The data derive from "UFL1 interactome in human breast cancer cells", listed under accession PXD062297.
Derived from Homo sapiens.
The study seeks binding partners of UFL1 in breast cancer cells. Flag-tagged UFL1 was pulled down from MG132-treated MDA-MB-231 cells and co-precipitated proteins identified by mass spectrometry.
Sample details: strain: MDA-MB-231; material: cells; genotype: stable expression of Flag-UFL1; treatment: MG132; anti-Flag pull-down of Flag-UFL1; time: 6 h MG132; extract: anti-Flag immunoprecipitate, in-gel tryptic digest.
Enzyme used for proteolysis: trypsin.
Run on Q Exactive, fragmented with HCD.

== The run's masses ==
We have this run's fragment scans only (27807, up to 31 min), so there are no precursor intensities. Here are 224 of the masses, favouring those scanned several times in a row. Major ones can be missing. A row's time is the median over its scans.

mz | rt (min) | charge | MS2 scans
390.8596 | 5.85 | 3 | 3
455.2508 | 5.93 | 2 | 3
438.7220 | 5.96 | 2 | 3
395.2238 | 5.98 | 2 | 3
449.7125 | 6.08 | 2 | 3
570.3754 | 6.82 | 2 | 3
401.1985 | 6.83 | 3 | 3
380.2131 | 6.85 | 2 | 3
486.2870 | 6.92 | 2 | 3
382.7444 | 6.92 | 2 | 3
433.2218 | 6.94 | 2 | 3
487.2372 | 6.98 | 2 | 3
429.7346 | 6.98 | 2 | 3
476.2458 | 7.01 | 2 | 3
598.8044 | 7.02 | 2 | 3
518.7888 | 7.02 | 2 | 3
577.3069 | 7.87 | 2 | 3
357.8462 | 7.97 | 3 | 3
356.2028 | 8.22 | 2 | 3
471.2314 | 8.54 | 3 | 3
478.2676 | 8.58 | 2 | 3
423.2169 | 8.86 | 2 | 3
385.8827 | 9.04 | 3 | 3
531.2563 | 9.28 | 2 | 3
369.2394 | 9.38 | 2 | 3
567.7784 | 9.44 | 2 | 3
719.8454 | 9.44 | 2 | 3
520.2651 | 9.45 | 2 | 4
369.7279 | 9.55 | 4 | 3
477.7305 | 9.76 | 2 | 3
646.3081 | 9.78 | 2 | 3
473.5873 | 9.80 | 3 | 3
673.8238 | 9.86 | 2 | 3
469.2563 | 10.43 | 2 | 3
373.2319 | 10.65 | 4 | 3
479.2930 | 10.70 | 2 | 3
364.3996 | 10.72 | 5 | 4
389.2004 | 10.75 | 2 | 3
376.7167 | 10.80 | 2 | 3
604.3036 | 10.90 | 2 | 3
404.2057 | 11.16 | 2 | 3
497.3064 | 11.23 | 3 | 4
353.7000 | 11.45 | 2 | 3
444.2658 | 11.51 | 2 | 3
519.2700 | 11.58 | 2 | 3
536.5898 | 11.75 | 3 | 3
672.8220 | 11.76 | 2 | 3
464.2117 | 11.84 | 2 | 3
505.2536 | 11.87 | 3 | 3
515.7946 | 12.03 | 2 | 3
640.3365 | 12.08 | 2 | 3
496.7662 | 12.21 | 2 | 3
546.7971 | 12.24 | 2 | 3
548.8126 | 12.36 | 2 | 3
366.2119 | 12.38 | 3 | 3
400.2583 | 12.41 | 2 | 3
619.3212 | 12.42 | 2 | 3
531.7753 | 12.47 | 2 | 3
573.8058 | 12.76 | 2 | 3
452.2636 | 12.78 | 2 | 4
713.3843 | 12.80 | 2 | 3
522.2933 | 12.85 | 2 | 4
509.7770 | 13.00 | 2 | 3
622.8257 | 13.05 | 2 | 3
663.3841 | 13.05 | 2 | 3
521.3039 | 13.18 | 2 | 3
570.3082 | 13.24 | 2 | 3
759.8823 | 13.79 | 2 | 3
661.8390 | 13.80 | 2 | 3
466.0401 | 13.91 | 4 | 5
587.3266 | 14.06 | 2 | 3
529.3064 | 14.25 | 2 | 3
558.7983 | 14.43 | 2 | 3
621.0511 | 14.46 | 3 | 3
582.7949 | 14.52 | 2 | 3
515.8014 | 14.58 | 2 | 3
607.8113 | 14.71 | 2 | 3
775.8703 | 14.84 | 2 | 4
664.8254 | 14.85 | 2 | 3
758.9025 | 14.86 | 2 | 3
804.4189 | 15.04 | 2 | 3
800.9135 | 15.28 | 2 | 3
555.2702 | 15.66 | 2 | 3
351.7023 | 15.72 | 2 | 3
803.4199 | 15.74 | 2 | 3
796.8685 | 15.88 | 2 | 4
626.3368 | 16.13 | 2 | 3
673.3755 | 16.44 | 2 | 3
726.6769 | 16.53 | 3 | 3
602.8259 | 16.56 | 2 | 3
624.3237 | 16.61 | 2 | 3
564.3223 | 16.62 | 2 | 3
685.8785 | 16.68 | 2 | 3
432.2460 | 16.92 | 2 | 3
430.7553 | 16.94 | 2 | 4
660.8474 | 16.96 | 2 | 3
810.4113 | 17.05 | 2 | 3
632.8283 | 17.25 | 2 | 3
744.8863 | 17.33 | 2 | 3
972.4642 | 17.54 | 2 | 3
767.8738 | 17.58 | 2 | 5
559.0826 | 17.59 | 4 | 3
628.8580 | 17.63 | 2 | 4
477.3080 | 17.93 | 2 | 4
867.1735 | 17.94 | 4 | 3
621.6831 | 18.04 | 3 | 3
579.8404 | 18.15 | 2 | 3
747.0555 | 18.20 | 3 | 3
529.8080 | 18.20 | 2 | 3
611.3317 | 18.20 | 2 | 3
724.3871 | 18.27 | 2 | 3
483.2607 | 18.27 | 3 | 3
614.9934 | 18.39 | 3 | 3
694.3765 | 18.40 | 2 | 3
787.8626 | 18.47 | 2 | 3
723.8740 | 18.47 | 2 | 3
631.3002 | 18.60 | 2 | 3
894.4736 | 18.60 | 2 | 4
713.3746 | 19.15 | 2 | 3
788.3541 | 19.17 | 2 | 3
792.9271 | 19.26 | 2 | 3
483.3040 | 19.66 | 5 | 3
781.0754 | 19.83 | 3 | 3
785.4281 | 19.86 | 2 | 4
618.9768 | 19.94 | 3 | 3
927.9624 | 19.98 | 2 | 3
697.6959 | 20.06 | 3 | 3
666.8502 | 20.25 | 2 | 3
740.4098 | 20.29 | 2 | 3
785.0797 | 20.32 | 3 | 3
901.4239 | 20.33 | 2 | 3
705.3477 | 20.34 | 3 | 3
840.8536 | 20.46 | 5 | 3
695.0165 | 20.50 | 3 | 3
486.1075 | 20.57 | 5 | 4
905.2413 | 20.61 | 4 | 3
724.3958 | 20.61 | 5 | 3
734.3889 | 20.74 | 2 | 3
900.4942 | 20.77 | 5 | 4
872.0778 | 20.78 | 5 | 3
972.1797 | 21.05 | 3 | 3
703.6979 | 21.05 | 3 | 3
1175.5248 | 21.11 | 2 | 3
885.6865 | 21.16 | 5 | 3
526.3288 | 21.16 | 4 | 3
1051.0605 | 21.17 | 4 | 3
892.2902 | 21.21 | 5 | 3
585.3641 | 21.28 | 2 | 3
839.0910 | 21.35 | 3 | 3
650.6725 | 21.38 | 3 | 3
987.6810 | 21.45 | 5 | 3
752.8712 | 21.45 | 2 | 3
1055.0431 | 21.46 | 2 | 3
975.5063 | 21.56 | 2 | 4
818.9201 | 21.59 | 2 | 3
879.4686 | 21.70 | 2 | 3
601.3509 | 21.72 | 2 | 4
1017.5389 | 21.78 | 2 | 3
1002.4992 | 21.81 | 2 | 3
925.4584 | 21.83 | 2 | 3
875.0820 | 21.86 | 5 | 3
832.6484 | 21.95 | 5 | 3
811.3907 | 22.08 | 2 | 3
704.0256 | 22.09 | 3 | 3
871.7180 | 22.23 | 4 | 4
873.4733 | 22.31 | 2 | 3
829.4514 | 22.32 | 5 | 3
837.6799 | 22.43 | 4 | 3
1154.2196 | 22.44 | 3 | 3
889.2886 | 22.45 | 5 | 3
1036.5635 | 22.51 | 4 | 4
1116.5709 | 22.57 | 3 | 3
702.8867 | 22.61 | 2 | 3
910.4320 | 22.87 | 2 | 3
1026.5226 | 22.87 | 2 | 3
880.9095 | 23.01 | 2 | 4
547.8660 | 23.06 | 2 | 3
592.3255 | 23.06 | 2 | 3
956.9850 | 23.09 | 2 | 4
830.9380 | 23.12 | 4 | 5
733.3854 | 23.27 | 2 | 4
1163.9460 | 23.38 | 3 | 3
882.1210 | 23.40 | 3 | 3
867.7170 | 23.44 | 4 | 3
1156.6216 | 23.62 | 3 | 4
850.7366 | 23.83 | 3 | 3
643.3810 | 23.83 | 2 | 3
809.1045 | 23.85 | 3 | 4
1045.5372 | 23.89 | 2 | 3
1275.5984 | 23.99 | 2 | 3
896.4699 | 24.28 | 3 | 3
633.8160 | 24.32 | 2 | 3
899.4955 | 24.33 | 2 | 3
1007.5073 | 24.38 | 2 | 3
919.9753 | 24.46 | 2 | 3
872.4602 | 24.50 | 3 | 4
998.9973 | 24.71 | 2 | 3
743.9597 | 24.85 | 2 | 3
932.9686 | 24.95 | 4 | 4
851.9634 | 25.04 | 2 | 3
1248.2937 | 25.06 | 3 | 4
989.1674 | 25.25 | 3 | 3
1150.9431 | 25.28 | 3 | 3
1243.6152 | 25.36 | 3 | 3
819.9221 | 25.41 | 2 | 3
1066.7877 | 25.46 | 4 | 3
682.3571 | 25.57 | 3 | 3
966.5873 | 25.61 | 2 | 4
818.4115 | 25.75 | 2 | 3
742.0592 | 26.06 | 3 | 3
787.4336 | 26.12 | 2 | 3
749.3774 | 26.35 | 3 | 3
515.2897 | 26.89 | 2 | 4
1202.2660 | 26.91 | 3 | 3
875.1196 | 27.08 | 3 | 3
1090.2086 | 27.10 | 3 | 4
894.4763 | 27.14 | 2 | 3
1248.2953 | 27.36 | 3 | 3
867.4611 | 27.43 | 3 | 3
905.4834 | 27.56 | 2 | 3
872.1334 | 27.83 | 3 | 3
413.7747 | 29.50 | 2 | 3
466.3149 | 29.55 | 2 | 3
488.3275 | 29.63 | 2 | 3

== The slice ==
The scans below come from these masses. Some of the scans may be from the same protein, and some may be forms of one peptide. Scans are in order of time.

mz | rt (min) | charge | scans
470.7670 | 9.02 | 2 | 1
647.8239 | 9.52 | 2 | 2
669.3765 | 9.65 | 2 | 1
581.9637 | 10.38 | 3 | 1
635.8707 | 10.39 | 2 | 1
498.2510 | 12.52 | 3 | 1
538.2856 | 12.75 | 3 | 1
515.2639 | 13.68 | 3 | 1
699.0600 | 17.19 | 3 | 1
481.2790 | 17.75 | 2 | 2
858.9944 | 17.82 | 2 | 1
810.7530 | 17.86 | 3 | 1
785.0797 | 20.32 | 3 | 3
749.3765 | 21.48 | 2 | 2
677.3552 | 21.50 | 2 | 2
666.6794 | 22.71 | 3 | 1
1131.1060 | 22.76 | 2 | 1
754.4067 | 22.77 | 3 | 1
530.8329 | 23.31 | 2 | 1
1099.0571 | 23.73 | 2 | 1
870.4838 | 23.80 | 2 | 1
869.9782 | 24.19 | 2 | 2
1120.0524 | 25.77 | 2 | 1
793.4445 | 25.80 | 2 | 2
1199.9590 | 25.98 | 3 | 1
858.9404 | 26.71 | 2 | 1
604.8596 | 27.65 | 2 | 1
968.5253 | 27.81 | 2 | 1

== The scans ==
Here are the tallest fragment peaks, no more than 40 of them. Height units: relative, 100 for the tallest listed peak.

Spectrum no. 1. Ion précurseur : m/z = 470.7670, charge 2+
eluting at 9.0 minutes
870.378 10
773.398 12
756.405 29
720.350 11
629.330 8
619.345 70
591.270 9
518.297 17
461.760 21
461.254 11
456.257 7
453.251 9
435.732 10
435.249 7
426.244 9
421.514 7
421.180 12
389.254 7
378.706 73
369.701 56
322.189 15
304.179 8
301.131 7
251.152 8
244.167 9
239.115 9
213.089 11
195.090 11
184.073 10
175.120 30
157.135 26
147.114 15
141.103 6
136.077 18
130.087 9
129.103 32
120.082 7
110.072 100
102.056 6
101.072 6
Assignment: ALHTEITR
Reliability: confident, 99%
From: Probable ATP-dependent RNA helicase DDX60-like (DDX60L, Q5H9U9)
Marked peaks:
- y1 +R, 175.120
- y3 +IT, 389.254
- y4 +E, 518.297
- y5 +T, 619.345
- y6 +H, 756.405
- y6^2+, 378.706
- y7^2+ +L, 435.249
- b3 +ALH, 322.189
- y6-H2O^2+, 369.701
- y7-H2O^2+, 426.244
- b3-H2O, 304.179
- a2, 157.135
- precursor-H2O^2+, 461.760
- int HT, 239.115
- int LH, 251.152
- Imm-E, 102.056
- Imm-H, 110.072

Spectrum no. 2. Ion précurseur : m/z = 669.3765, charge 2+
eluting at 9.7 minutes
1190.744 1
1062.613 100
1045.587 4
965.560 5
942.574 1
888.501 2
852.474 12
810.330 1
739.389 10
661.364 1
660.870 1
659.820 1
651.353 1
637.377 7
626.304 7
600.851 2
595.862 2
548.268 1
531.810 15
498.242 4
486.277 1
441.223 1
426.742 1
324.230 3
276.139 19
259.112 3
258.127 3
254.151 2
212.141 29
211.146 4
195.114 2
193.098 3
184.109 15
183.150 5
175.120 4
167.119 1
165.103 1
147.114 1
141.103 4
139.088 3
Assignment: M(ox)KPILLQGHER
Reliability: confident, 99%
From: Eukaryotic translation initiation factor 3 subunit I (EIF3I, Q13347)
Marked peaks:
- y1 +R, 175.120
- y3 +HE, 441.223
- y4 +G, 498.242
- y5 +Q, 626.304
- y6 +L, 739.389
- y7 +L, 852.474
- y7^2+, 426.742
- y8 +I, 965.560
- y9 +P, 1062.613
- y9^2+, 531.810
- y10^2+ +K, 595.862
- b2 +M(ox)K, 276.139
- b4 +PI, 486.277
- y9-NH3, 1045.587
- b2-CH4SO, 212.141
- b2-H2O, 258.127
- b2-NH3, 259.112
- precursor-CH4SO^2+, 637.377
- int PI-CO, 183.150
- int PI, 211.146
- int PIL, 324.230

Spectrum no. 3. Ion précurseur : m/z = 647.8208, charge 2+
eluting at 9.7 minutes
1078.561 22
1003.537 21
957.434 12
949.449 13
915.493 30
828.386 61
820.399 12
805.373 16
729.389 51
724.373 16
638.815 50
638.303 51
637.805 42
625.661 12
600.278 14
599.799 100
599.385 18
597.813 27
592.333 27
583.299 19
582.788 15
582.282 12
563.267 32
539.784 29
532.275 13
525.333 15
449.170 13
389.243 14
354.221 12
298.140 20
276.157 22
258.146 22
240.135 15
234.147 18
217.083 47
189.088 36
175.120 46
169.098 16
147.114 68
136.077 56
Assignment: SEYSVHSSLASK
Reliability: confident, 99%
From: Mitotic checkpoint serine/threonine-protein kinase BUB1 (BUB1, O43683)
Marked peaks:
- y1 +K, 147.114
- y2 +S, 234.147
- y6, 592.333
- y7 +H, 729.389
- y9 +SV, 915.493
- y10 +Y, 1078.561
- y10^2+, 539.784
- b2 +SE, 217.083
- b4-H2O, 449.170
- a2, 189.088
- precursor-H2O^2+, 638.815
- Imm-Y, 136.077

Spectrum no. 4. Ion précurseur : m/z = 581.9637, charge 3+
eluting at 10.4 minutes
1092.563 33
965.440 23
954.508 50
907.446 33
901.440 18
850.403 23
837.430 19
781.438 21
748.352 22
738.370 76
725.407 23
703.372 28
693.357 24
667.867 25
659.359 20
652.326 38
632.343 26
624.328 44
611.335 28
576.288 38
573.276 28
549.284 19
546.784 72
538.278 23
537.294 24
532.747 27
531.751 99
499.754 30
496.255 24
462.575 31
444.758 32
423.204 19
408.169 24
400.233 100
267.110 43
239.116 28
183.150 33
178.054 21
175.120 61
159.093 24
Assignment: WATHGVPSAVNSHPQR
Reliability: confident, 99%
From: Glutamine--fructose-6-phosphate aminotransferase [isomerizing] 2 (GFPT2, O94808)
Marked peaks:
- y1 +R, 175.120
- y3 +PQ, 400.233
- y4 +H, 537.294
- y5 +S, 624.328
- y6 +N, 738.370
- y7 +V, 837.430
- y10 +PSA, 1092.563
- y10^2+, 546.784
- y13^2+ +HGV, 693.357
- y13^3+, 462.575
- y14^3+ +T, 496.255
- b6, 652.326
- b9 +PSA, 907.446
- y10-NH3^2+, 538.278
- precursor-NH3^3+, 576.288
- int TH, 239.116
- Imm-W, 159.093

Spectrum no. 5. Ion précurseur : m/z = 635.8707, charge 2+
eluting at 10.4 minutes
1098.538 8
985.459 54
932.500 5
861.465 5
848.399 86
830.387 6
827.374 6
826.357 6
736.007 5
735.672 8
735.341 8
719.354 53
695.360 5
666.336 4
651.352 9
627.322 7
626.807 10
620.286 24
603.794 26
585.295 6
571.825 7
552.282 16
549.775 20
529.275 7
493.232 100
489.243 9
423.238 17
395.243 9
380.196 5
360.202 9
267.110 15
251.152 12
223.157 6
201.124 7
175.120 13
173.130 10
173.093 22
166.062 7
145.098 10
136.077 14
Assignment: KPLAHYSSLVR
Reliability: fairly confident, 90%
From: Next to BRCA1 gene 1 protein (NBR1, Q14596)
Marked peaks:
- y1 +R, 175.120
- y7, 861.465
- y8 +A, 932.500
- y10^2+ +PL, 571.825
- Imm-Y, 136.077

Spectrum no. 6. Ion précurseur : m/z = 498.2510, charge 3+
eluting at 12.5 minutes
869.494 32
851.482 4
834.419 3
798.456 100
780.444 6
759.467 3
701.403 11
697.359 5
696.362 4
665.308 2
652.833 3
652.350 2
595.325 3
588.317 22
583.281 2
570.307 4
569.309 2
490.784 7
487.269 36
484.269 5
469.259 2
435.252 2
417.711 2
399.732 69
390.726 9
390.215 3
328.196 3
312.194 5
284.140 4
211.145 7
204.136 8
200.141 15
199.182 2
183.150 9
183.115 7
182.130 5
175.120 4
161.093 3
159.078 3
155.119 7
Assignment: TSDELLHWHAQR
Reliability: fairly confident, 90%
From: Probable ATP-dependent RNA helicase DDX60-like (DDX60L, Q5H9U9)
Marked peaks:
- y1 +R, 175.120
- y5, 697.359
- y6 +H, 834.419
- y6^2+, 417.711
- y9^2+ +ELL, 595.325
- y10^2+ +D, 652.833
- a2, 161.093

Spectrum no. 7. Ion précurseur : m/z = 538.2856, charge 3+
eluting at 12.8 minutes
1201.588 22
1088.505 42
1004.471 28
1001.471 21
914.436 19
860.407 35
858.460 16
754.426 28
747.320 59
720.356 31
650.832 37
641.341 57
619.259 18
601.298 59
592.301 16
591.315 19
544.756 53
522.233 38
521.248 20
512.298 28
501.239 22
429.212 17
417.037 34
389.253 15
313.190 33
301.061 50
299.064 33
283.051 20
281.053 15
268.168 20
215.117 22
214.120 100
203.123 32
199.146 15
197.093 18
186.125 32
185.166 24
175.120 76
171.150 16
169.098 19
Assignment: VNVVLSSGHESDTLR
Reliability: confident, 99%
From: Probable ATP-dependent RNA helicase DDX60-like (DDX60L, Q5H9U9)
Marked peaks:
- y1 +R, 175.120
- y3 +TL, 389.253
- y5 +SD, 591.315
- y6 +E, 720.356
- y7^2+ +H, 429.212
- y8 +G, 914.436
- y9 +S, 1001.471
- y9^2+, 501.239
- y10 +S, 1088.505
- y10^2+, 544.756
- y11 +L, 1201.588
- y11^2+, 601.298
- y12^2+ +V, 650.832
- b2 +VN, 214.120
- b3 +V, 313.190
- b2-NH3, 197.093
- a2, 186.125
- int VV-CO, 171.150
- int VV, 199.146

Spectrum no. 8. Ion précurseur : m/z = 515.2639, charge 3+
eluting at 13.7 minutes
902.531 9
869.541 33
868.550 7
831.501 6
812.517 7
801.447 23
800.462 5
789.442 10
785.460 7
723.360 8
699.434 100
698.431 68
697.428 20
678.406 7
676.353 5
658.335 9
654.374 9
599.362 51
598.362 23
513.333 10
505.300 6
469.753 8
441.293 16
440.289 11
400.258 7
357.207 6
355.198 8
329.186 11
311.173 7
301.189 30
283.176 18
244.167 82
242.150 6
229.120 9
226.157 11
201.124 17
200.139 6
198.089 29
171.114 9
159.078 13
Assignment: VEFETHFGIAHTR
Reliability: fairly confident, 90%
From: Glutamine--fructose-6-phosphate aminotransferase [isomerizing] 2 (GFPT2, O94808)
Marked peaks:
- y6, 654.374
- y7 +F, 801.447
- y8^2+ +H, 469.753
- y11^2+ +FET, 658.335
- b2 +VE, 229.120
- a2, 201.124

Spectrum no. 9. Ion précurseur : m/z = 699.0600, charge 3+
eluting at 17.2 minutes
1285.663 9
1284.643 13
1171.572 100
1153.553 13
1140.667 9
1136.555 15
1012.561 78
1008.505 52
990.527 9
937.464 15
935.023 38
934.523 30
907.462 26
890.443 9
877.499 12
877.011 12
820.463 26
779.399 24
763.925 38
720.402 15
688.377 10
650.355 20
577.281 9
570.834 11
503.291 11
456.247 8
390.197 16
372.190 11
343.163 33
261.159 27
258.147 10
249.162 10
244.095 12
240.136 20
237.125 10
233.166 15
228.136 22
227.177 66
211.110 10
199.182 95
Assignment: VQDILSGIEKPQVSNIQAR
Reliability: fairly confident, 90%
From: Fibronectin type III domain-containing protein 3B (FNDC3B, Q53EP0)
Marked peaks:
- y6, 688.377
- y9 +PQV, 1012.561
- y10 +K, 1140.667
- y10^2+, 570.834
- y13^2+ +GIE, 720.402
- y14^2+ +S, 763.925
- y15^2+ +L, 820.463
- y16^2+ +I, 877.011
- y17^2+ +D, 934.523
- b2 +VQ, 228.136
- b3 +D, 343.163
- b4 +I, 456.247
- b2-NH3, 211.110
- int LSG-H2O, 240.136
- int LSG, 258.147
- y17^2+ isotope, 935.023

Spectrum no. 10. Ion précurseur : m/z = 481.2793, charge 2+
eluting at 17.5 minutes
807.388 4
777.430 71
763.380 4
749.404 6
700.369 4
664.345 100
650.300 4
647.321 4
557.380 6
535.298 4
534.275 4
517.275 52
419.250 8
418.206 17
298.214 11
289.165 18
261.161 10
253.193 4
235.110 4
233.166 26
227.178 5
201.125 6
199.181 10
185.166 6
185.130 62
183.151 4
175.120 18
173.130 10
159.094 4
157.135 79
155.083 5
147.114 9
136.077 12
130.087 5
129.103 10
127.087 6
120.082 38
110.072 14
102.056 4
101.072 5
Assignment: LALQFVDR
Reliability: leaning, 80%
From: Zinc finger FYVE domain-containing protein 26 (ZFYVE26, Q68DK2), if the peptide is right
Marked peaks:
- y1 +R, 175.120
- y5, 664.345
- y6 +L, 777.430
- b2 +LA, 185.130
- b3 +L, 298.214
- y5-NH3, 647.321
- a2, 157.135
- Imm-Q, 101.072
- Imm-F, 120.082

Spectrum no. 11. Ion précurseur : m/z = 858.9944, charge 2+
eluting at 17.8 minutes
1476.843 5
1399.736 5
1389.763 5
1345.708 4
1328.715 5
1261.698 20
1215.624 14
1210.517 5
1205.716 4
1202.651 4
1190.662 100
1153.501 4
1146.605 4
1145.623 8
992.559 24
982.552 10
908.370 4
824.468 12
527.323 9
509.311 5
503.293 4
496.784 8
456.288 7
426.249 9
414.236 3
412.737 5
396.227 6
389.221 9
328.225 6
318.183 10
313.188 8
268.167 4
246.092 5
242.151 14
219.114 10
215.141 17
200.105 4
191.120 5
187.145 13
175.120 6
Assignment: TILQAPTPAPSTIPGPR
Reliability: confident, 99%
From: Radiation-inducible immediate-early gene IEX-1 (IER3, P46695)
Marked peaks:
- y1 +R, 175.120
- y4 +PGP, 426.249
- y8, 824.468
- y8^2+, 412.737
- y10 +PA, 992.559
- y10^2+, 496.784
- y12 +PT, 1190.662
- y13 +A, 1261.698
- y14 +Q, 1389.763
- b2 +TI, 215.141
- b3 +L, 328.225
- b4 +Q, 456.288
- b5 +A, 527.323
- b5-H2O, 509.311
- a2, 187.145
- int QA, 200.105
- int LQ, 242.151
- int IPG, 268.167
- int LQA, 313.188

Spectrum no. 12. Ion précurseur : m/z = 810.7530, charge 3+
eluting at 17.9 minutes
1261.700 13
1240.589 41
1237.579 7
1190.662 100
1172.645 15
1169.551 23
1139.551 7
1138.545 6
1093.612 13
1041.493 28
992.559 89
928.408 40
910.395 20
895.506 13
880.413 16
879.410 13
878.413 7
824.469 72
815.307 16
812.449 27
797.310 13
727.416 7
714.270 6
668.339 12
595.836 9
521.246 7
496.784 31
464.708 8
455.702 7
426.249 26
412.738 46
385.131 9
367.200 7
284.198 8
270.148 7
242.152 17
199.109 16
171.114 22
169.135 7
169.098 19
Against scan 11, this peptide measures about 713.26 Da heavier. Shared peaks include that scan's y4, y8, y8^2+, y10, y10^2+, y12 and y13. Shifted by that mass: scan 11's b2 to 928.408 (b8 here), b3 to 1041.493 (b9 here), b4 to 1169.551 (b10 here), b5 to 1240.589 (b11 here).
Assignment: SC(cam)HPTMTILQAPTPAPSTIPGPR
Reliability: confident, 99%
From: Radiation-inducible immediate-early gene IEX-1 (IER3, P46695)
Marked peaks:
- y4, 426.249
- y7 +STI, 727.416
- y8 +P, 824.469
- y8^2+, 412.738
- y9 +A, 895.506
- y10 +P, 992.559
- y10^2+, 496.784
- y11 +T, 1093.612
- y12 +P, 1190.662
- y12^2+, 595.836
- y13 +A, 1261.700
- b3 +SC(cam)H, 385.131
- b6 +PTM, 714.270
- b8 +TI, 928.408
- b8^2+, 464.708
- b9 +L, 1041.493
- b9^2+, 521.246
- b10 +Q, 1169.551
- b11 +A, 1240.589
- y12-H2O, 1172.645
- b7-H2O, 797.310
- b8-H2O, 910.395
- b8-H2O^2+, 455.702
- int AP, 169.098
- int PT-CO, 171.114
- int PT, 199.109
- int LQ, 242.152
- int APT, 270.148
- int APTP, 367.200

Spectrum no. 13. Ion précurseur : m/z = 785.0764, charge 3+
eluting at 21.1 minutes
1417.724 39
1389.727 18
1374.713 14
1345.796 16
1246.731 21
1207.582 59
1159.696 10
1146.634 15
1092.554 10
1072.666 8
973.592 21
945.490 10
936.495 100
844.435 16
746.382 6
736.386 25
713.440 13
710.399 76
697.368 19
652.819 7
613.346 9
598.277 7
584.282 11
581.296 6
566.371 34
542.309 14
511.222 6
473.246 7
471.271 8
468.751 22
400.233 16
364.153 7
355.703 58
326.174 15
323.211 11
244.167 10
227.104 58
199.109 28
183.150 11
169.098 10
Assignment: RGSGPEIFTFDPLPEPAAAPAGR
Reliability: confident, 99%
From: Radiation-inducible immediate-early gene IEX-1 (IER3, P46695)
Marked peaks:
- y4, 400.233
- y5 +A, 471.271
- y6 +A, 542.309
- y7 +A, 613.346
- y8 +P, 710.399
- y8^2+, 355.703
- y10 +PE, 936.495
- y10^2+, 468.751
- y12 +PL, 1146.634
- b6, 584.282
- b7 +I, 697.368
- b8 +F, 844.435
- b9 +T, 945.490
- b9^2+, 473.246
- b10 +F, 1092.554
- b11 +D, 1207.582
- b12^2+ +P, 652.819
- b13 +L, 1417.724
- y15-H2O^2+, 746.382
- a13, 1389.727
- int PA, 169.098
- int PE-CO, 199.109
- int PE, 227.104
- int DPL, 326.174
- int TFD, 364.153
- int FTFD, 511.222

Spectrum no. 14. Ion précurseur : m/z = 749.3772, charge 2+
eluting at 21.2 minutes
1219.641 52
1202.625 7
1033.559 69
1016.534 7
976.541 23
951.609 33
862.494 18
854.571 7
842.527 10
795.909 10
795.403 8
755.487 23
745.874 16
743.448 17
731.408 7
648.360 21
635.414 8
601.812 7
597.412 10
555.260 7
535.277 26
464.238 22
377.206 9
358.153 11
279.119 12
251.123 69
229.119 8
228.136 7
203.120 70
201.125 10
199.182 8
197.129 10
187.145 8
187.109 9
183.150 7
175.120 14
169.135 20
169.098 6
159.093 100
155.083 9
Assignment: FMWGNLTLASTEK
Reliability: confident, 99%
From: Next to BRCA1 gene 1 protein (NBR1, Q14596)
Marked peaks:
- y3 +TEK, 377.206
- y4 +S, 464.238
- y5 +A, 535.277
- y6 +L, 648.360
- y8 +LT, 862.494
- y9 +N, 976.541
- y10 +G, 1033.559
- y11 +W, 1219.641
- b2 +FM, 279.119
- y10-NH3, 1016.534
- y11-NH3^2+, 601.812
- a2, 251.123
- int NL, 228.136
- int WGN, 358.153
- Imm-W, 159.093

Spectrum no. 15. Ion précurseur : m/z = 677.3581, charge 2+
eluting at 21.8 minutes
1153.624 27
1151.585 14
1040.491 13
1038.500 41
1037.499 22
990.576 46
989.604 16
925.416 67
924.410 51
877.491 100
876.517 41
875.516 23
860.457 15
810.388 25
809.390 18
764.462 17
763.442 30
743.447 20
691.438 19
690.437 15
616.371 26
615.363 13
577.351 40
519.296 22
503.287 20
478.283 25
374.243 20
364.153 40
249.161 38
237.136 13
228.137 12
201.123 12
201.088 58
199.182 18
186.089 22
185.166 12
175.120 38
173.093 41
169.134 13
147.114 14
Assignment: AEYINFLENLK
Reliability: confident, 99%
From: Probable ATP-dependent RNA helicase DDX60-like (DDX60L, Q5H9U9)
Marked peaks:
- y1 +K, 147.114
- y3 +NL, 374.243
- y4 +E, 503.287
- y5 +L, 616.371
- y6 +F, 763.442
- y7 +N, 877.491
- y8 +I, 990.576
- y9 +Y, 1153.624
- b2 +AE, 201.088
- b3 +Y, 364.153
- y7-NH3, 860.457
- a2, 173.093

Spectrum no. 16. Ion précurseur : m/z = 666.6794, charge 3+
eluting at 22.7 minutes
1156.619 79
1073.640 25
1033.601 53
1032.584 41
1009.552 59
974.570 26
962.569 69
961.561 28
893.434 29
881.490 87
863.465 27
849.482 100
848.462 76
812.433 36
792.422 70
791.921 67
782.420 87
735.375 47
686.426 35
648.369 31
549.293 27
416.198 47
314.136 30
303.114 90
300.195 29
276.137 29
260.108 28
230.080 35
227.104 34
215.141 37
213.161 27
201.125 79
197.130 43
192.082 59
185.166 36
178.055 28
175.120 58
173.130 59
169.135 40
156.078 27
Assignment: C(pam)QLPESIFQVDELLHR
Reliability: tentative, 40%
From: E3 ISG15--protein ligase HERC5 (HERC5, Q9UII4), if the peptide is right
Marked peaks:
- y1 +R, 175.120
- y6, 782.420
- y7 +V, 881.490
- y8 +Q, 1009.552
- y9 +F, 1156.619
- y13^2+, 791.921
- y14^2+ +L, 848.462
- b2 +C(pam)Q, 303.114
- b3 +L, 416.198
- int PES, 314.136
- y13^2+ isotope, 792.422

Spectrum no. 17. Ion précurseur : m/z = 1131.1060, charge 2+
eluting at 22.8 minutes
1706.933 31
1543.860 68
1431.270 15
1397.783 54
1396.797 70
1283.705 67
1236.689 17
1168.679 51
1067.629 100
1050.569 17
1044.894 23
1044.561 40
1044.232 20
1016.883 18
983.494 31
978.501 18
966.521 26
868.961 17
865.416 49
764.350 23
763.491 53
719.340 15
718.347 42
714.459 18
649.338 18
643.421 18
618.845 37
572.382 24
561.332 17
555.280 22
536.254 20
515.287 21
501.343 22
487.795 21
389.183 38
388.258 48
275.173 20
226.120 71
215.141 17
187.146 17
Assignment: ITDPQYFLDTPQQAAAILQK
Reliability: confident, 99%
From: Putative hydroxypyruvate isomerase (HYI, Q5T013)
Marked peaks:
- y2 +QK, 275.173
- y3 +L, 388.258
- y4 +I, 501.343
- y5 +A, 572.382
- y6 +A, 643.421
- y7 +A, 714.459
- y10 +PQQ, 1067.629
- y11 +T, 1168.679
- y12 +D, 1283.705
- y13 +L, 1396.797
- y14 +F, 1543.860
- y15 +Y, 1706.933
- y17^2+ +PQ, 966.521
- b2 +IT, 215.141
- b5 +DPQ, 555.280
- b6 +Y, 718.347
- b7 +F, 865.416
- b8 +L, 978.501
- a2, 187.146
- int PQ, 226.120
- int PQY, 389.183
- int PQYF, 536.254
- int PQYFL, 649.338

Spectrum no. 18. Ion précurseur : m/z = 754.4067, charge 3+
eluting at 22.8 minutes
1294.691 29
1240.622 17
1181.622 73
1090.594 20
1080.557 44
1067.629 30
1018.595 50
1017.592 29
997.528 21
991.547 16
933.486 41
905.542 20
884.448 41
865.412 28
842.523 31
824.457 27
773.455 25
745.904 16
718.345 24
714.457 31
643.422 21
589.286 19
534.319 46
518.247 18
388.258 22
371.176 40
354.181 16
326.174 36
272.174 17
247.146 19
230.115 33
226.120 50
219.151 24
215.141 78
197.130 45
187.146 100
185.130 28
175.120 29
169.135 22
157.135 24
Same neutral mass as scan 17, in a different charge state and at about the same time. Recurring here: that scan's b2, b6, b7, y3, y6, y7 and y10.
Assignment: ITDPQYFLDTPQQAAAILQK
Reliability: fairly confident, 90%
From: Putative hydroxypyruvate isomerase (HYI, Q5T013)
Marked peaks:
- y3 +LQK, 388.258
- y6 +AAI, 643.422
- y7 +A, 714.457
- y8 +Q, 842.523
- y10 +PQ, 1067.629
- y10^2+, 534.319
- b2 +IT, 215.141
- b6, 718.345
- b7 +F, 865.412
- b2-H2O, 197.130
- a2, 187.146
- int PQQ, 354.181

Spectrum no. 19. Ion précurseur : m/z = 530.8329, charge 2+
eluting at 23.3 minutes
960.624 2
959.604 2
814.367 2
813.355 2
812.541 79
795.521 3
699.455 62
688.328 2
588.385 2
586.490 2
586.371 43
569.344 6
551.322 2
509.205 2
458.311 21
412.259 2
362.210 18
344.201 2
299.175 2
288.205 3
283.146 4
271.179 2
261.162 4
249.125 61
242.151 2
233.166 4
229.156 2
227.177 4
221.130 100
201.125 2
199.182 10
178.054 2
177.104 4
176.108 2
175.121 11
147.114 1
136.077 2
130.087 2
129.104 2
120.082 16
Assignment: TFLLQGLLR
Reliability: confident, 99%
From: Elongation factor Tu, mitochondrial (TUFM, P49411)
Marked peaks:
- y1 +R, 175.121
- y2 +L, 288.205
- y4 +GL, 458.311
- y5 +Q, 586.371
- y6 +L, 699.455
- y7 +L, 812.541
- y8 +F, 959.604
- b2 +TF, 249.125
- b3 +L, 362.210
- y2-NH3, 271.179
- y5-NH3, 569.344
- y7-NH3, 795.521
- b3-H2O, 344.201
- a2, 221.130
- int LL-CO, 199.182
- int LL, 227.177
- int FL-CO, 233.166
- int LQ, 242.151
- int FL, 261.162
- int LQG, 299.175
- int LLQG, 412.259
- Imm-F, 120.082

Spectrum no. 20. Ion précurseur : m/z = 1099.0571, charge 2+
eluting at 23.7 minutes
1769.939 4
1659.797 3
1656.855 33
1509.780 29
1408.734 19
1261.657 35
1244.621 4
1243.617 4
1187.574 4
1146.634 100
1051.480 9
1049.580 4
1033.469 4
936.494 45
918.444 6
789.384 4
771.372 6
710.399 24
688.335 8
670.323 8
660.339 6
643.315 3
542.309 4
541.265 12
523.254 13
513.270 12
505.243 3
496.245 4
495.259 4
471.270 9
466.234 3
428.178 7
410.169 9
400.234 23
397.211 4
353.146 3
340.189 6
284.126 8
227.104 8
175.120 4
Against scan 13, the neutral mass is about 156.11 Da lighter. Shared peaks include scan 13's y4, y5, y6, y8, y10 and y12. Shifted by that mass: scan 13's b6 to 428.178 (b5 here), b7 to 541.265 (b6 here), b8 to 688.335 (b7 here), b9 to 789.384 (b8 here), b11 to 1051.480 (b10 here).
Assignment: GSGPEIFTFDPLPEPAAAPAGR
Reliability: confident, 99%
From: Radiation-inducible immediate-early gene IEX-1 (IER3, P46695)
Marked peaks:
- y1 +R, 175.120
- y4 +PAG, 400.234
- y5 +A, 471.270
- y6 +A, 542.309
- y8 +PA, 710.399
- y10 +PE, 936.494
- y11 +L, 1049.580
- y12 +P, 1146.634
- y13 +D, 1261.657
- y14 +F, 1408.734
- y15 +T, 1509.780
- y16 +F, 1656.855
- y17 +I, 1769.939
- b5, 428.178
- b6 +I, 541.265
- b7 +F, 688.335
- b8 +T, 789.384
- b10 +FD, 1051.480
- b5-H2O, 410.169
- b6-H2O, 523.254
- b7-H2O, 670.323
- b8-H2O, 771.372
- b9-H2O, 918.444
- b10-H2O, 1033.469
- b12-H2O, 1243.617
- a6, 513.270
- a7, 660.339
- int PE, 227.104
- int GPE, 284.126
- int PEI, 340.189
- int GPEI, 397.211
- int PEPAA, 466.234
- b12-H2O isotope, 1244.621

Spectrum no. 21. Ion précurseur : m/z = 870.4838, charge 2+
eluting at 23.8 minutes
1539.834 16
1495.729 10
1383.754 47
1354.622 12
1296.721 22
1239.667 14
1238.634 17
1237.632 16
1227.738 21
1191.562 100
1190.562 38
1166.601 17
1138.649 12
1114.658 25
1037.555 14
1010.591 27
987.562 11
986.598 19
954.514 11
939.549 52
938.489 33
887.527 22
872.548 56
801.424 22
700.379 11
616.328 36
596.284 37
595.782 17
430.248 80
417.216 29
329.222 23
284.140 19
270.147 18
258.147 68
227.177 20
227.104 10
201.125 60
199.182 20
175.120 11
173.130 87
Assignment: TVGVSGTQAPLLWPWK
Reliability: confident, 99%
From: Probable ATP-dependent RNA helicase DDX60-like (DDX60L, Q5H9U9)
Marked peaks:
- y3 +PWK, 430.248
- y4 +W, 616.328
- y7 +PLL, 939.549
- y8 +A, 1010.591
- y9 +Q, 1138.649
- y11 +GT, 1296.721
- y12 +S, 1383.754
- y14 +GV, 1539.834
- b2 +TV, 201.125
- b3 +G, 258.147
- b9, 801.424
- a2, 173.130
- int LL-CO, 199.182
- int LL, 227.177
- int WP, 284.140

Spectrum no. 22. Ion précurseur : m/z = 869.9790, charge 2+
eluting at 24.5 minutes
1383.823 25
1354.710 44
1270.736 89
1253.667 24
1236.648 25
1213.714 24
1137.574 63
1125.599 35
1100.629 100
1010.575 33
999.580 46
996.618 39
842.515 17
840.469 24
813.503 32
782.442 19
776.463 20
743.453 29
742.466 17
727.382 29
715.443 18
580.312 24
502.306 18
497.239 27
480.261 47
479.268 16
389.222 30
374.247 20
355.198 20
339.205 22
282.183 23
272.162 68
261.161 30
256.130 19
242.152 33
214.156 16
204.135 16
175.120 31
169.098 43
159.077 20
Assignment: SALLTQDGLLFTFGAGK
Reliability: confident, 99%
From: E3 ISG15--protein ligase HERC5 (HERC5, Q9UII4)
Marked peaks:
- y2 +GK, 204.135
- y5 +FGA, 479.268
- y6 +T, 580.312
- y7 +F, 727.382
- y8 +L, 840.469
- y10 +GL, 1010.575
- y11 +D, 1125.599
- y12 +Q, 1253.667
- y13 +T, 1354.710
- b2 +SA, 159.077
- b3 +L, 272.162
- int LLF, 374.247

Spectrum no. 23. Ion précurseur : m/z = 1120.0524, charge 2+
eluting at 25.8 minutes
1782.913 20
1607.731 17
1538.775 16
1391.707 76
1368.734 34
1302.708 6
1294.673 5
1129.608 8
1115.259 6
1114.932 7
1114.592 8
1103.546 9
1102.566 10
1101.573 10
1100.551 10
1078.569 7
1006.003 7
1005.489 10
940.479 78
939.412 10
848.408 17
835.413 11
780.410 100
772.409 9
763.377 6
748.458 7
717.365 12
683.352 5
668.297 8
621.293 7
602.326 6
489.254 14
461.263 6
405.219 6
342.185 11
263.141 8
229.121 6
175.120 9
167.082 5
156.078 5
Assignment: IDMPPFFPSENAIPPTFYR
Reliability: confident, 99%
From: Transforming growth factor beta-2 proprotein (TGFB2, P61812)
Marked peaks:
- y1 +R, 175.120
- y5, 683.352
- y6 +P, 780.410
- y9 +NAI, 1078.569
- y12 +PSE, 1391.707
- y13 +F, 1538.775
- y15 +PF, 1782.913
- y16^2+ +P, 940.479
- y17^2+ +M, 1006.003
- b2 +ID, 229.121
- b7, 848.408
- y6-NH3, 763.377
- int PPF, 342.185
- int PPFF, 489.254

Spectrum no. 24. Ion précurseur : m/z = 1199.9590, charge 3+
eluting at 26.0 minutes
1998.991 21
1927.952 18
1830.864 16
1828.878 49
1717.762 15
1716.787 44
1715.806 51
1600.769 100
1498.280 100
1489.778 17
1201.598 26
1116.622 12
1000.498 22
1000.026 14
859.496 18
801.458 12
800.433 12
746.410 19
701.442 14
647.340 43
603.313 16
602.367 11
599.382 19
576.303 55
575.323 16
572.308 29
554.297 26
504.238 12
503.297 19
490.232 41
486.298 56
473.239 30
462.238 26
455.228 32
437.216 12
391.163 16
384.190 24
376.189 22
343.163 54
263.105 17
Assignment: VQDFIPNAWQQELLDVVDKNESAVIVAPTSSGK
Reliability: fairly confident, 90%
From: Probable ATP-dependent RNA helicase DDX60-like (DDX60L, Q5H9U9)
Marked peaks:
- y6, 576.303
- y7 +A, 647.340
- y8 +V, 746.410
- y9 +I, 859.496
- y12 +SAV, 1116.622
- y28^2+, 1498.280
- b3 +VQD, 343.163
- b4 +F, 490.232
- b5 +I, 603.313
- y28-NH3^2+, 1489.778
- a4, 462.238
- a5, 575.323
- int DFI, 376.189
- int QDF, 391.163
- int DFIP, 473.239

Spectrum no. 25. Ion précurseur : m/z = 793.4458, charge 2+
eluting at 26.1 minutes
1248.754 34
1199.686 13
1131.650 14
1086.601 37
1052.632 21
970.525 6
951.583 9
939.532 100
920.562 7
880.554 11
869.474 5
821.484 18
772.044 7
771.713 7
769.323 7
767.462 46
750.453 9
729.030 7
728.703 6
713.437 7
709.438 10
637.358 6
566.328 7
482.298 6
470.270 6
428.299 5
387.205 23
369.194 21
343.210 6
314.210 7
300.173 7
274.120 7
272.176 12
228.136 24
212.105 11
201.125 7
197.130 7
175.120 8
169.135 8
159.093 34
Assignment: LSWLFPELSGLPAR
Reliability: confident, 99%
From: Putative hydroxypyruvate isomerase (HYI, Q5T013)
Marked peaks:
- y1 +R, 175.120
- y3 +PA, 343.210
- y7, 713.437
- y9 +PE, 939.532
- y9^2+, 470.270
- y10 +F, 1086.601
- y11 +L, 1199.686
- b2 +LS, 201.125
- b3 +W, 387.205
- b3-H2O, 369.194
- int WL-CO, 272.176
- int SW, 274.120
- int WL, 300.173
- Imm-W, 159.093

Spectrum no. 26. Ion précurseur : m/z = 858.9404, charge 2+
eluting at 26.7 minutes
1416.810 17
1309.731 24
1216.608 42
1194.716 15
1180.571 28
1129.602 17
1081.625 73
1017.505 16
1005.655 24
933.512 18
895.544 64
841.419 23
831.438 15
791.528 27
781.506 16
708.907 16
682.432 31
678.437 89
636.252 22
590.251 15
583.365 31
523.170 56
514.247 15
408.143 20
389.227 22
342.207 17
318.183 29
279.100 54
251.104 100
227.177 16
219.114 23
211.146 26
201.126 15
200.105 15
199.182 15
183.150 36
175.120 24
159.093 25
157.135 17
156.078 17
Assignment: DYEDLWNVVSHLVK
Reliability: confident, 99%
From: Probable ATP-dependent RNA helicase DDX60-like (DDX60L, Q5H9U9)
Marked peaks:
- y5, 583.365
- y6 +V, 682.432
- y7 +V, 781.506
- y8 +N, 895.544
- y9 +W, 1081.625
- y10 +L, 1194.716
- y11 +D, 1309.731
- b2 +DY, 279.100
- b3 +E, 408.143
- b4 +D, 523.170
- b5 +L, 636.252
- a2, 251.104
- Imm-W, 159.093

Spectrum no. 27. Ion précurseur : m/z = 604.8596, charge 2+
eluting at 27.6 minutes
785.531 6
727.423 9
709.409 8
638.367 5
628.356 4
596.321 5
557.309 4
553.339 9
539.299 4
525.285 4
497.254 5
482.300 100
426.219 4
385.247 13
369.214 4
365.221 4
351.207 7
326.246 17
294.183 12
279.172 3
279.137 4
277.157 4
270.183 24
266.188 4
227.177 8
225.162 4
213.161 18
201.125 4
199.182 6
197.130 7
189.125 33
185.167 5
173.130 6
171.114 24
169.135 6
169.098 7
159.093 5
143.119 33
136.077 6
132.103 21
Assignment: AVVLSWAPPVGL
Reliability: confident, 99%
From: Fibronectin type III domain-containing protein 3B (FNDC3B, Q53EP0)
Marked peaks:
- y1 +L, 132.103
- y2 +G, 189.125
- y4 +PV, 385.247
- y5 +P, 482.300
- y6 +A, 553.339
- b2 +AV, 171.114
- b3 +V, 270.183
- b7, 727.423
- b6-H2O, 638.367
- b7-H2O, 709.409
- a2, 143.119
- int AP, 169.098
- int PV-CO, 169.135
- int LS-CO, 173.130
- int VL-CO, 185.167
- int PV, 197.130
- int LS, 201.125
- int VL, 213.161
- int PPV, 294.183
- int PPVG, 351.207
- int APPV, 365.221
- Imm-W, 159.093

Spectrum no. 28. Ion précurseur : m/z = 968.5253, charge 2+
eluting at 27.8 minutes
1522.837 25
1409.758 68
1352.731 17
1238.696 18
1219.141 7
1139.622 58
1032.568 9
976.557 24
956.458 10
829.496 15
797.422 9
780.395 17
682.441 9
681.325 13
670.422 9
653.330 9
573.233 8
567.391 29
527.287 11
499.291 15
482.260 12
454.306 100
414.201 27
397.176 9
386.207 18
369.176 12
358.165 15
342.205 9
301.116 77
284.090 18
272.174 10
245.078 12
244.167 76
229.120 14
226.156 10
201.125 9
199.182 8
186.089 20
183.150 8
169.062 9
Assignment: GQDLLGNVYFFDIPLPK
Reliability: confident, 99%
From: Probable ATP-dependent RNA helicase DDX60-like (DDX60L, Q5H9U9)
Marked peaks:
- y2 +PK, 244.167
- y4 +PL, 454.306
- y5 +I, 567.391
- y7 +FD, 829.496
- y8 +F, 976.557
- y9 +Y, 1139.622
- y10 +V, 1238.696
- y11 +N, 1352.731
- y12 +G, 1409.758
- y13 +L, 1522.837
- b2 +GQ, 186.089
- b3 +D, 301.116
- b4 +L, 414.201
- b5 +L, 527.287
- b8 +GNV, 797.422
- y2-H2O, 226.156
- b2-NH3, 169.062
- b3-NH3, 284.090
- b4-NH3, 397.176
- b7-NH3, 681.325
- b8-NH3, 780.395
- a4, 386.207
- a5, 499.291
- int DL-CO, 201.125
- int DL, 229.120
- int DLL, 342.205

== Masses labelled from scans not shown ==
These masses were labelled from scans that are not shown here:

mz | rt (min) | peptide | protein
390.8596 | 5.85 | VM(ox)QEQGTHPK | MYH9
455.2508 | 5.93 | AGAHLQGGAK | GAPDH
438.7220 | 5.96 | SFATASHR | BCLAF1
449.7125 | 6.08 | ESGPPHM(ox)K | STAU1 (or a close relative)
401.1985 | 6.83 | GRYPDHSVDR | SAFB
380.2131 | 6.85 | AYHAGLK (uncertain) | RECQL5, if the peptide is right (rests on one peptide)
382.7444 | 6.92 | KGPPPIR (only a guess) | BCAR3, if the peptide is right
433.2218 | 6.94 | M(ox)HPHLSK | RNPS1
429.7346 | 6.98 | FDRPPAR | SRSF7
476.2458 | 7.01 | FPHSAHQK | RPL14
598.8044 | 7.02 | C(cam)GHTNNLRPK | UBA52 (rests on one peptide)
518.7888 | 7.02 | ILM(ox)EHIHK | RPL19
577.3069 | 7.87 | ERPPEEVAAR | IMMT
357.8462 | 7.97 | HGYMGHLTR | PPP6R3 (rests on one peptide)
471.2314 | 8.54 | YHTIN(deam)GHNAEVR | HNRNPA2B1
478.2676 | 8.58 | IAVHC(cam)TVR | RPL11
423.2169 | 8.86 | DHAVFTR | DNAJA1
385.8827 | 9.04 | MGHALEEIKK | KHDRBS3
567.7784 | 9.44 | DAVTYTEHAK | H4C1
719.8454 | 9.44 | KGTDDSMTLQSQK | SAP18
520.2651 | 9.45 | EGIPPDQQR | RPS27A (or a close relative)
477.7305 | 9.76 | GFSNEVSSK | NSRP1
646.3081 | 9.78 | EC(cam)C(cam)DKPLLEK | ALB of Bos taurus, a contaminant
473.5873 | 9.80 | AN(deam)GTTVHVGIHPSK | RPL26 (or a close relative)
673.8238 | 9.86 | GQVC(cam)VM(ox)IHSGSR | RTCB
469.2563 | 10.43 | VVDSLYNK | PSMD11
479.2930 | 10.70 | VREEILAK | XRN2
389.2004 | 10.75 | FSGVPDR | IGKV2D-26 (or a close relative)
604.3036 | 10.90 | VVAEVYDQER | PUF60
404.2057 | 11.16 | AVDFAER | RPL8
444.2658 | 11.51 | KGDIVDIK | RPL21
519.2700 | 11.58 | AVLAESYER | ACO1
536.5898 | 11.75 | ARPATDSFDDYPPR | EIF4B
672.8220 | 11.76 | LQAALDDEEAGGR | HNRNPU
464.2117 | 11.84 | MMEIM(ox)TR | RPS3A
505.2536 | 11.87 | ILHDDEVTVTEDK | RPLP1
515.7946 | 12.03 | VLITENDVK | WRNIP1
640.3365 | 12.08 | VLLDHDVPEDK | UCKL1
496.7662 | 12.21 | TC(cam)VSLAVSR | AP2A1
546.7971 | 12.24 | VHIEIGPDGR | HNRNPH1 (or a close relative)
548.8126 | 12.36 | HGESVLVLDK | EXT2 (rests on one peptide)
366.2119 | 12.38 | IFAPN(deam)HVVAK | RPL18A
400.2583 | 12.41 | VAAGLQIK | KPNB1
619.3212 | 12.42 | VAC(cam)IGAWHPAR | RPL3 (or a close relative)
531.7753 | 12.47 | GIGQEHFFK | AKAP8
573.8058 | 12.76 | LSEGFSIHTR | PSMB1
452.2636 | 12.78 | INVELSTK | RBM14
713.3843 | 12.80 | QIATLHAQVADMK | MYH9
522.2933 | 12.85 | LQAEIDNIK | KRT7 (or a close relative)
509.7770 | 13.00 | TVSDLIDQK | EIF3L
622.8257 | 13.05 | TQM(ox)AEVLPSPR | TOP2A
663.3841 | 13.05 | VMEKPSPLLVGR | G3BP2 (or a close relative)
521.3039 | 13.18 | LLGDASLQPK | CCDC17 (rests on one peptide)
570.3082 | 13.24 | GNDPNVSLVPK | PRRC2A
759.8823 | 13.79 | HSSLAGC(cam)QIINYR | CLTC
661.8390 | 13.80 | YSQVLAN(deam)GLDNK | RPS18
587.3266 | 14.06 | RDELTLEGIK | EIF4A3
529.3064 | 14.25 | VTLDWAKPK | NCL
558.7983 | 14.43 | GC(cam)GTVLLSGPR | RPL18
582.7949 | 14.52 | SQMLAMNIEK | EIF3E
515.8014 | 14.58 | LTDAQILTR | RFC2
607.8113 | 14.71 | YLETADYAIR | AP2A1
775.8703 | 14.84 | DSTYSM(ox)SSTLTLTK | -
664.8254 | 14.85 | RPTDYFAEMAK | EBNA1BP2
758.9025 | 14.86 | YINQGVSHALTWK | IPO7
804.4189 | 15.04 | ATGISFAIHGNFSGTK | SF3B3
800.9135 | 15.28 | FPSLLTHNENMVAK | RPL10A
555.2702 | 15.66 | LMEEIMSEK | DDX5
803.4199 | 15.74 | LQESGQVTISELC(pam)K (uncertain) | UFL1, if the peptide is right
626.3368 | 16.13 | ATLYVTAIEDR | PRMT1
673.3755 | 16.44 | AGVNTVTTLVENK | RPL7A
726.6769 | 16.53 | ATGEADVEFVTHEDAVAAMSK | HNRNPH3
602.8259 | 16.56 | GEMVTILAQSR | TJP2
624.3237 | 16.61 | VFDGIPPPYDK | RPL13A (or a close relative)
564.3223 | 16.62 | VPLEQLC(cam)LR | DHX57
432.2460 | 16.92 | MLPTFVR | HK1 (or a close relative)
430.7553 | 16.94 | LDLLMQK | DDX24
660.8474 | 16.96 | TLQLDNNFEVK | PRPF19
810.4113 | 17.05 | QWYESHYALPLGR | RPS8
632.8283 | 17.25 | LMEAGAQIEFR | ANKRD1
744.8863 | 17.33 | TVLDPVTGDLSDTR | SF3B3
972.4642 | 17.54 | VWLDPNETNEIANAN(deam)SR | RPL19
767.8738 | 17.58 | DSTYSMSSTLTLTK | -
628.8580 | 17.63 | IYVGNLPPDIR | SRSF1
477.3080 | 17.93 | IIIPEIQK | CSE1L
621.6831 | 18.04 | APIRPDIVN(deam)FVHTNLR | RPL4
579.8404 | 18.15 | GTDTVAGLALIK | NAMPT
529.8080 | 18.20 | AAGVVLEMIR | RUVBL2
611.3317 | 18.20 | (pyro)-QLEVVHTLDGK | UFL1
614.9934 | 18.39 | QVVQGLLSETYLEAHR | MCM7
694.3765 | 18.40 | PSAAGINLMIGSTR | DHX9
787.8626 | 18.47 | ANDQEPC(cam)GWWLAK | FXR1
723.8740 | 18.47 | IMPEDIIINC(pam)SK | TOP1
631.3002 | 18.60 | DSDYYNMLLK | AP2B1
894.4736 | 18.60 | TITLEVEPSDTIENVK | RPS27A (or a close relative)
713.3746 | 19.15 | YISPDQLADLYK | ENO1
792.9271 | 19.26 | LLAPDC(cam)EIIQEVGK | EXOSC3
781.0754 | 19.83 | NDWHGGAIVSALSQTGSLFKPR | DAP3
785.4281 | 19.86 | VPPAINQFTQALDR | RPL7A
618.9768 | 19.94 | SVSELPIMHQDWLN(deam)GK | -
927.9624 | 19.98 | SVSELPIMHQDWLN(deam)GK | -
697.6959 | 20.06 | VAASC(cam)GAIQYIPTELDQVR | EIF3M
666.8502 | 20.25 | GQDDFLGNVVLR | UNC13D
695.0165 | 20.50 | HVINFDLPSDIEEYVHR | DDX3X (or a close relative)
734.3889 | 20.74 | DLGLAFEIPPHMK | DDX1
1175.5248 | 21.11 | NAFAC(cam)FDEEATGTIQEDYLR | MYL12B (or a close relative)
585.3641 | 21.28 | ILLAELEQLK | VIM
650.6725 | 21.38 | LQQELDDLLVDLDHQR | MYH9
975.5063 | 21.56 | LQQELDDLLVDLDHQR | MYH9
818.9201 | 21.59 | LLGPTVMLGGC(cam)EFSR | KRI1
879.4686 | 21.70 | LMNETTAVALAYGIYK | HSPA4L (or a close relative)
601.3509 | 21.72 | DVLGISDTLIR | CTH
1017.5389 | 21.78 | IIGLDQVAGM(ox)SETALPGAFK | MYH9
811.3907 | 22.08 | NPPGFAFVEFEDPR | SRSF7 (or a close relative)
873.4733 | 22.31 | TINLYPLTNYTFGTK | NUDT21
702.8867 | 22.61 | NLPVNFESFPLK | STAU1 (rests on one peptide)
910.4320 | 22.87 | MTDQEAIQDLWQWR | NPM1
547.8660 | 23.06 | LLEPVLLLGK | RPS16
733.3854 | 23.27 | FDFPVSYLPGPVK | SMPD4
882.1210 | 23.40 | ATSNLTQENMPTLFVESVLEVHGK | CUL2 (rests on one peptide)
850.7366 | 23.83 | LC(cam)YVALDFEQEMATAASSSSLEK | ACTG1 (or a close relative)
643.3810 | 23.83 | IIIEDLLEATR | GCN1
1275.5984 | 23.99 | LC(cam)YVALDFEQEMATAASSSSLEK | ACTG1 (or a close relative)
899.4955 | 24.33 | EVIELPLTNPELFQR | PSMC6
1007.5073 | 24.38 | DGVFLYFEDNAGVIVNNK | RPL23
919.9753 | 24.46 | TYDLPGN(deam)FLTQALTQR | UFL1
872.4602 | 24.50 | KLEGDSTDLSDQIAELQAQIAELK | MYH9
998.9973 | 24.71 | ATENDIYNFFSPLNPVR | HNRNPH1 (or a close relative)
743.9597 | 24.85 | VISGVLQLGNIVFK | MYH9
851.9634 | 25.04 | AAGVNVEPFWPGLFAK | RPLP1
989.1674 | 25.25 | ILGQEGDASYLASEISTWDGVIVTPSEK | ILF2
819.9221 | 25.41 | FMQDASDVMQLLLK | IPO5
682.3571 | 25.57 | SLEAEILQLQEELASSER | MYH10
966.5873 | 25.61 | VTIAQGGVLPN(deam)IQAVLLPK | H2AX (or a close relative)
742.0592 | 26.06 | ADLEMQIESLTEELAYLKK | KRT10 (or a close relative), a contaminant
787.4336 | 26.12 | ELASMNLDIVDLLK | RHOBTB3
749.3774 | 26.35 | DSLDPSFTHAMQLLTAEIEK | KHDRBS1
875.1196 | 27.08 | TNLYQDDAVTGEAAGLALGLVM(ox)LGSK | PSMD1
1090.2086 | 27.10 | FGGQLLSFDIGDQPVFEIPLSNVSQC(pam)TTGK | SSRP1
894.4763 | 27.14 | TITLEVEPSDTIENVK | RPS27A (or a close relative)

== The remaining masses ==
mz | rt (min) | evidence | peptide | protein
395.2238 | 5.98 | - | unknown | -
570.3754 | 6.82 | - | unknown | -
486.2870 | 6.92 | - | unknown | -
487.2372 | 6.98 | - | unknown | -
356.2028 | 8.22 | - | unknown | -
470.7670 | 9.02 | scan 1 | ALHTEITR | DDX60L
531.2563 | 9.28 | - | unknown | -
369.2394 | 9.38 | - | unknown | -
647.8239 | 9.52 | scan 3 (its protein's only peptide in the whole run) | SEYSVHSSLASK | BUB1 (rests on one peptide)
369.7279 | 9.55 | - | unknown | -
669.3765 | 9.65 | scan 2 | M(ox)KPILLQGHER | EIF3I
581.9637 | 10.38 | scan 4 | WATHGVPSAVNSHPQR | GFPT2
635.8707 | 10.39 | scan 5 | KPLAHYSSLVR | NBR1
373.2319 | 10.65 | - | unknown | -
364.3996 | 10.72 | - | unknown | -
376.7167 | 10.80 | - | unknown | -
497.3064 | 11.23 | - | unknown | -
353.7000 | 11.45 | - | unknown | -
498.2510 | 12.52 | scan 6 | TSDELLHWHAQR | DDX60L
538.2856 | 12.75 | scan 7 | VNVVLSSGHESDTLR | DDX60L
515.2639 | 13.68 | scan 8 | VEFETHFGIAHTR | GFPT2
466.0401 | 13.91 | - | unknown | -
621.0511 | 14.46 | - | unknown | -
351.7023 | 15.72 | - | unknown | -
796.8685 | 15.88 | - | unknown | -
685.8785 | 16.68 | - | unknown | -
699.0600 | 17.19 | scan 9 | VQDILSGIEKPQVSNIQAR | FNDC3B
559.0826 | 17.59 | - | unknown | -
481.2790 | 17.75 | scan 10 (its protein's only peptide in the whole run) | LALQFVDR (uncertain) | ZFYVE26, if the peptide is right (rests on one peptide)
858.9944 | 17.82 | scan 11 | TILQAPTPAPSTIPGPR | IER3
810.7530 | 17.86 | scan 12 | SC(cam)HPTMTILQAPTPAPSTIPGPR | IER3
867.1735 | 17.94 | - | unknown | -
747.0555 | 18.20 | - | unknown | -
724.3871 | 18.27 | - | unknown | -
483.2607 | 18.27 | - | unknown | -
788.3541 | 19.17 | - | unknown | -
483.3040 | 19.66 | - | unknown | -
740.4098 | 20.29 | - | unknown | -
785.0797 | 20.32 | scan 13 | RGSGPEIFTFDPLPEPAAAPAGR | IER3
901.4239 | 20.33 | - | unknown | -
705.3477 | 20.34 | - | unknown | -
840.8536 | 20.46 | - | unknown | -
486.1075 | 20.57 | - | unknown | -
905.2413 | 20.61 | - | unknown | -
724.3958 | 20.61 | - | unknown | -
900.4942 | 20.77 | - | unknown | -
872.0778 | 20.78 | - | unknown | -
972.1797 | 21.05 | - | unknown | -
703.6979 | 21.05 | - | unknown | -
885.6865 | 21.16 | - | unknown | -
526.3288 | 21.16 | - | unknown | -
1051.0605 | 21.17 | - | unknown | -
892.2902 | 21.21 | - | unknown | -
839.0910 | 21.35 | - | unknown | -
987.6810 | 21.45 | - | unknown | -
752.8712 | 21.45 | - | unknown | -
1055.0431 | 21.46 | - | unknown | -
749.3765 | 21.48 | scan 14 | FMWGNLTLASTEK | NBR1
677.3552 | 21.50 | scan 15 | AEYINFLENLK | DDX60L
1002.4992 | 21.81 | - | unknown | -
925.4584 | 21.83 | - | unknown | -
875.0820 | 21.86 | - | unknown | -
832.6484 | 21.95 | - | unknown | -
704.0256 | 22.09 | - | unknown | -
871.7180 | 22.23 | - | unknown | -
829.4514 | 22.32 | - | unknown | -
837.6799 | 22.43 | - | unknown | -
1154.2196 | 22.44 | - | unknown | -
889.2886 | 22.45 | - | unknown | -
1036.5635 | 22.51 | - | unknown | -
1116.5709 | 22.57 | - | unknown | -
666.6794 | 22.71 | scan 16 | C(pam)QLPESIFQVDELLHR (only a guess) | HERC5, if the peptide is right
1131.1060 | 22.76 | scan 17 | ITDPQYFLDTPQQAAAILQK | HYI
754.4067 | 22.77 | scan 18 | ITDPQYFLDTPQQAAAILQK | HYI
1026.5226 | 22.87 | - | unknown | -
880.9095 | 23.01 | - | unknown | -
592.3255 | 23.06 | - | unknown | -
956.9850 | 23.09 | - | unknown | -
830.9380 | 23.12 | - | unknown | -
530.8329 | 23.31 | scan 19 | TFLLQGLLR | TUFM
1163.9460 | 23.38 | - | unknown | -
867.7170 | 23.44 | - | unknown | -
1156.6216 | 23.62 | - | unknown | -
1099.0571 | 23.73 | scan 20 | GSGPEIFTFDPLPEPAAAPAGR | IER3
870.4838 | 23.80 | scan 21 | TVGVSGTQAPLLWPWK | DDX60L
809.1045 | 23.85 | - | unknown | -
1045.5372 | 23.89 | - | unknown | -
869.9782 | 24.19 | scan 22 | SALLTQDGLLFTFGAGK | HERC5
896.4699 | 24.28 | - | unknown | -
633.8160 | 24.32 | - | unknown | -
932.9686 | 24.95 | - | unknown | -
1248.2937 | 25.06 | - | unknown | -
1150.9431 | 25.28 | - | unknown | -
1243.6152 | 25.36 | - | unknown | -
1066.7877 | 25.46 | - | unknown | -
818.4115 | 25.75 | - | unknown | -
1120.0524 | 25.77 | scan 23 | IDMPPFFPSENAIPPTFYR | TGFB2
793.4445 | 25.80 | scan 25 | LSWLFPELSGLPAR | HYI
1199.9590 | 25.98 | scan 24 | VQDFIPNAWQQELLDVVDKNESAVIVAPTSSGK | DDX60L
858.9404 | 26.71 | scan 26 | DYEDLWNVVSHLVK | DDX60L
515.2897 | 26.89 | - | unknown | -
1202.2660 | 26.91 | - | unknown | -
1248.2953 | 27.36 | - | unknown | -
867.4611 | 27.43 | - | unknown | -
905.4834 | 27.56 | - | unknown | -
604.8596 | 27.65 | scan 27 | AVVLSWAPPVGL | FNDC3B
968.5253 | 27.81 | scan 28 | GQDLLGNVYFFDIPLPK | DDX60L
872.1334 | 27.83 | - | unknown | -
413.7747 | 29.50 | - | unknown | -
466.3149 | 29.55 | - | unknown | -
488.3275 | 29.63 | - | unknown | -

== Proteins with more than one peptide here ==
- Scans 1, 6, 7, 15, 21, 24, 26 and 28: 8 peptides of Probable ATP-dependent RNA helicase DDX60-like (DDX60L, Q5H9U9). These scans cover residues 170-184, 392-405, 480-491, 739-771, 1183-1193, 1208-1215, 1314-1330 and 1597-1612 of its 1706 residues.
- Scans 4 and 8: 2 peptides of Glutamine--fructose-6-phosphate aminotransferase [isomerizing] 2 (GFPT2, O94808). These scans cover residues 80-108 of its 682 residues.
- Scans 5 and 14: 2 peptides of Next to BRCA1 gene 1 protein (NBR1, Q14596). These scans cover residues 109-119 and 414-426 of its 966 residues.
- Scans 9 and 27: 2 peptides of Fibronectin type III domain-containing protein 3B (FNDC3B, Q53EP0). These scans cover residues 272-302 of its 1204 residues.
- Scans 11, 12, 13 and 20: 4 peptides of Radiation-inducible immediate-early gene IEX-1 (IER3, P46695). These scans cover residues 6-51 of its 156 residues.
- Scans 17, 18 and 25: 2 peptides of Putative hydroxypyruvate isomerase (HYI, Q5T013). These scans cover residues 10-23 and 156-175 of its 277 residues.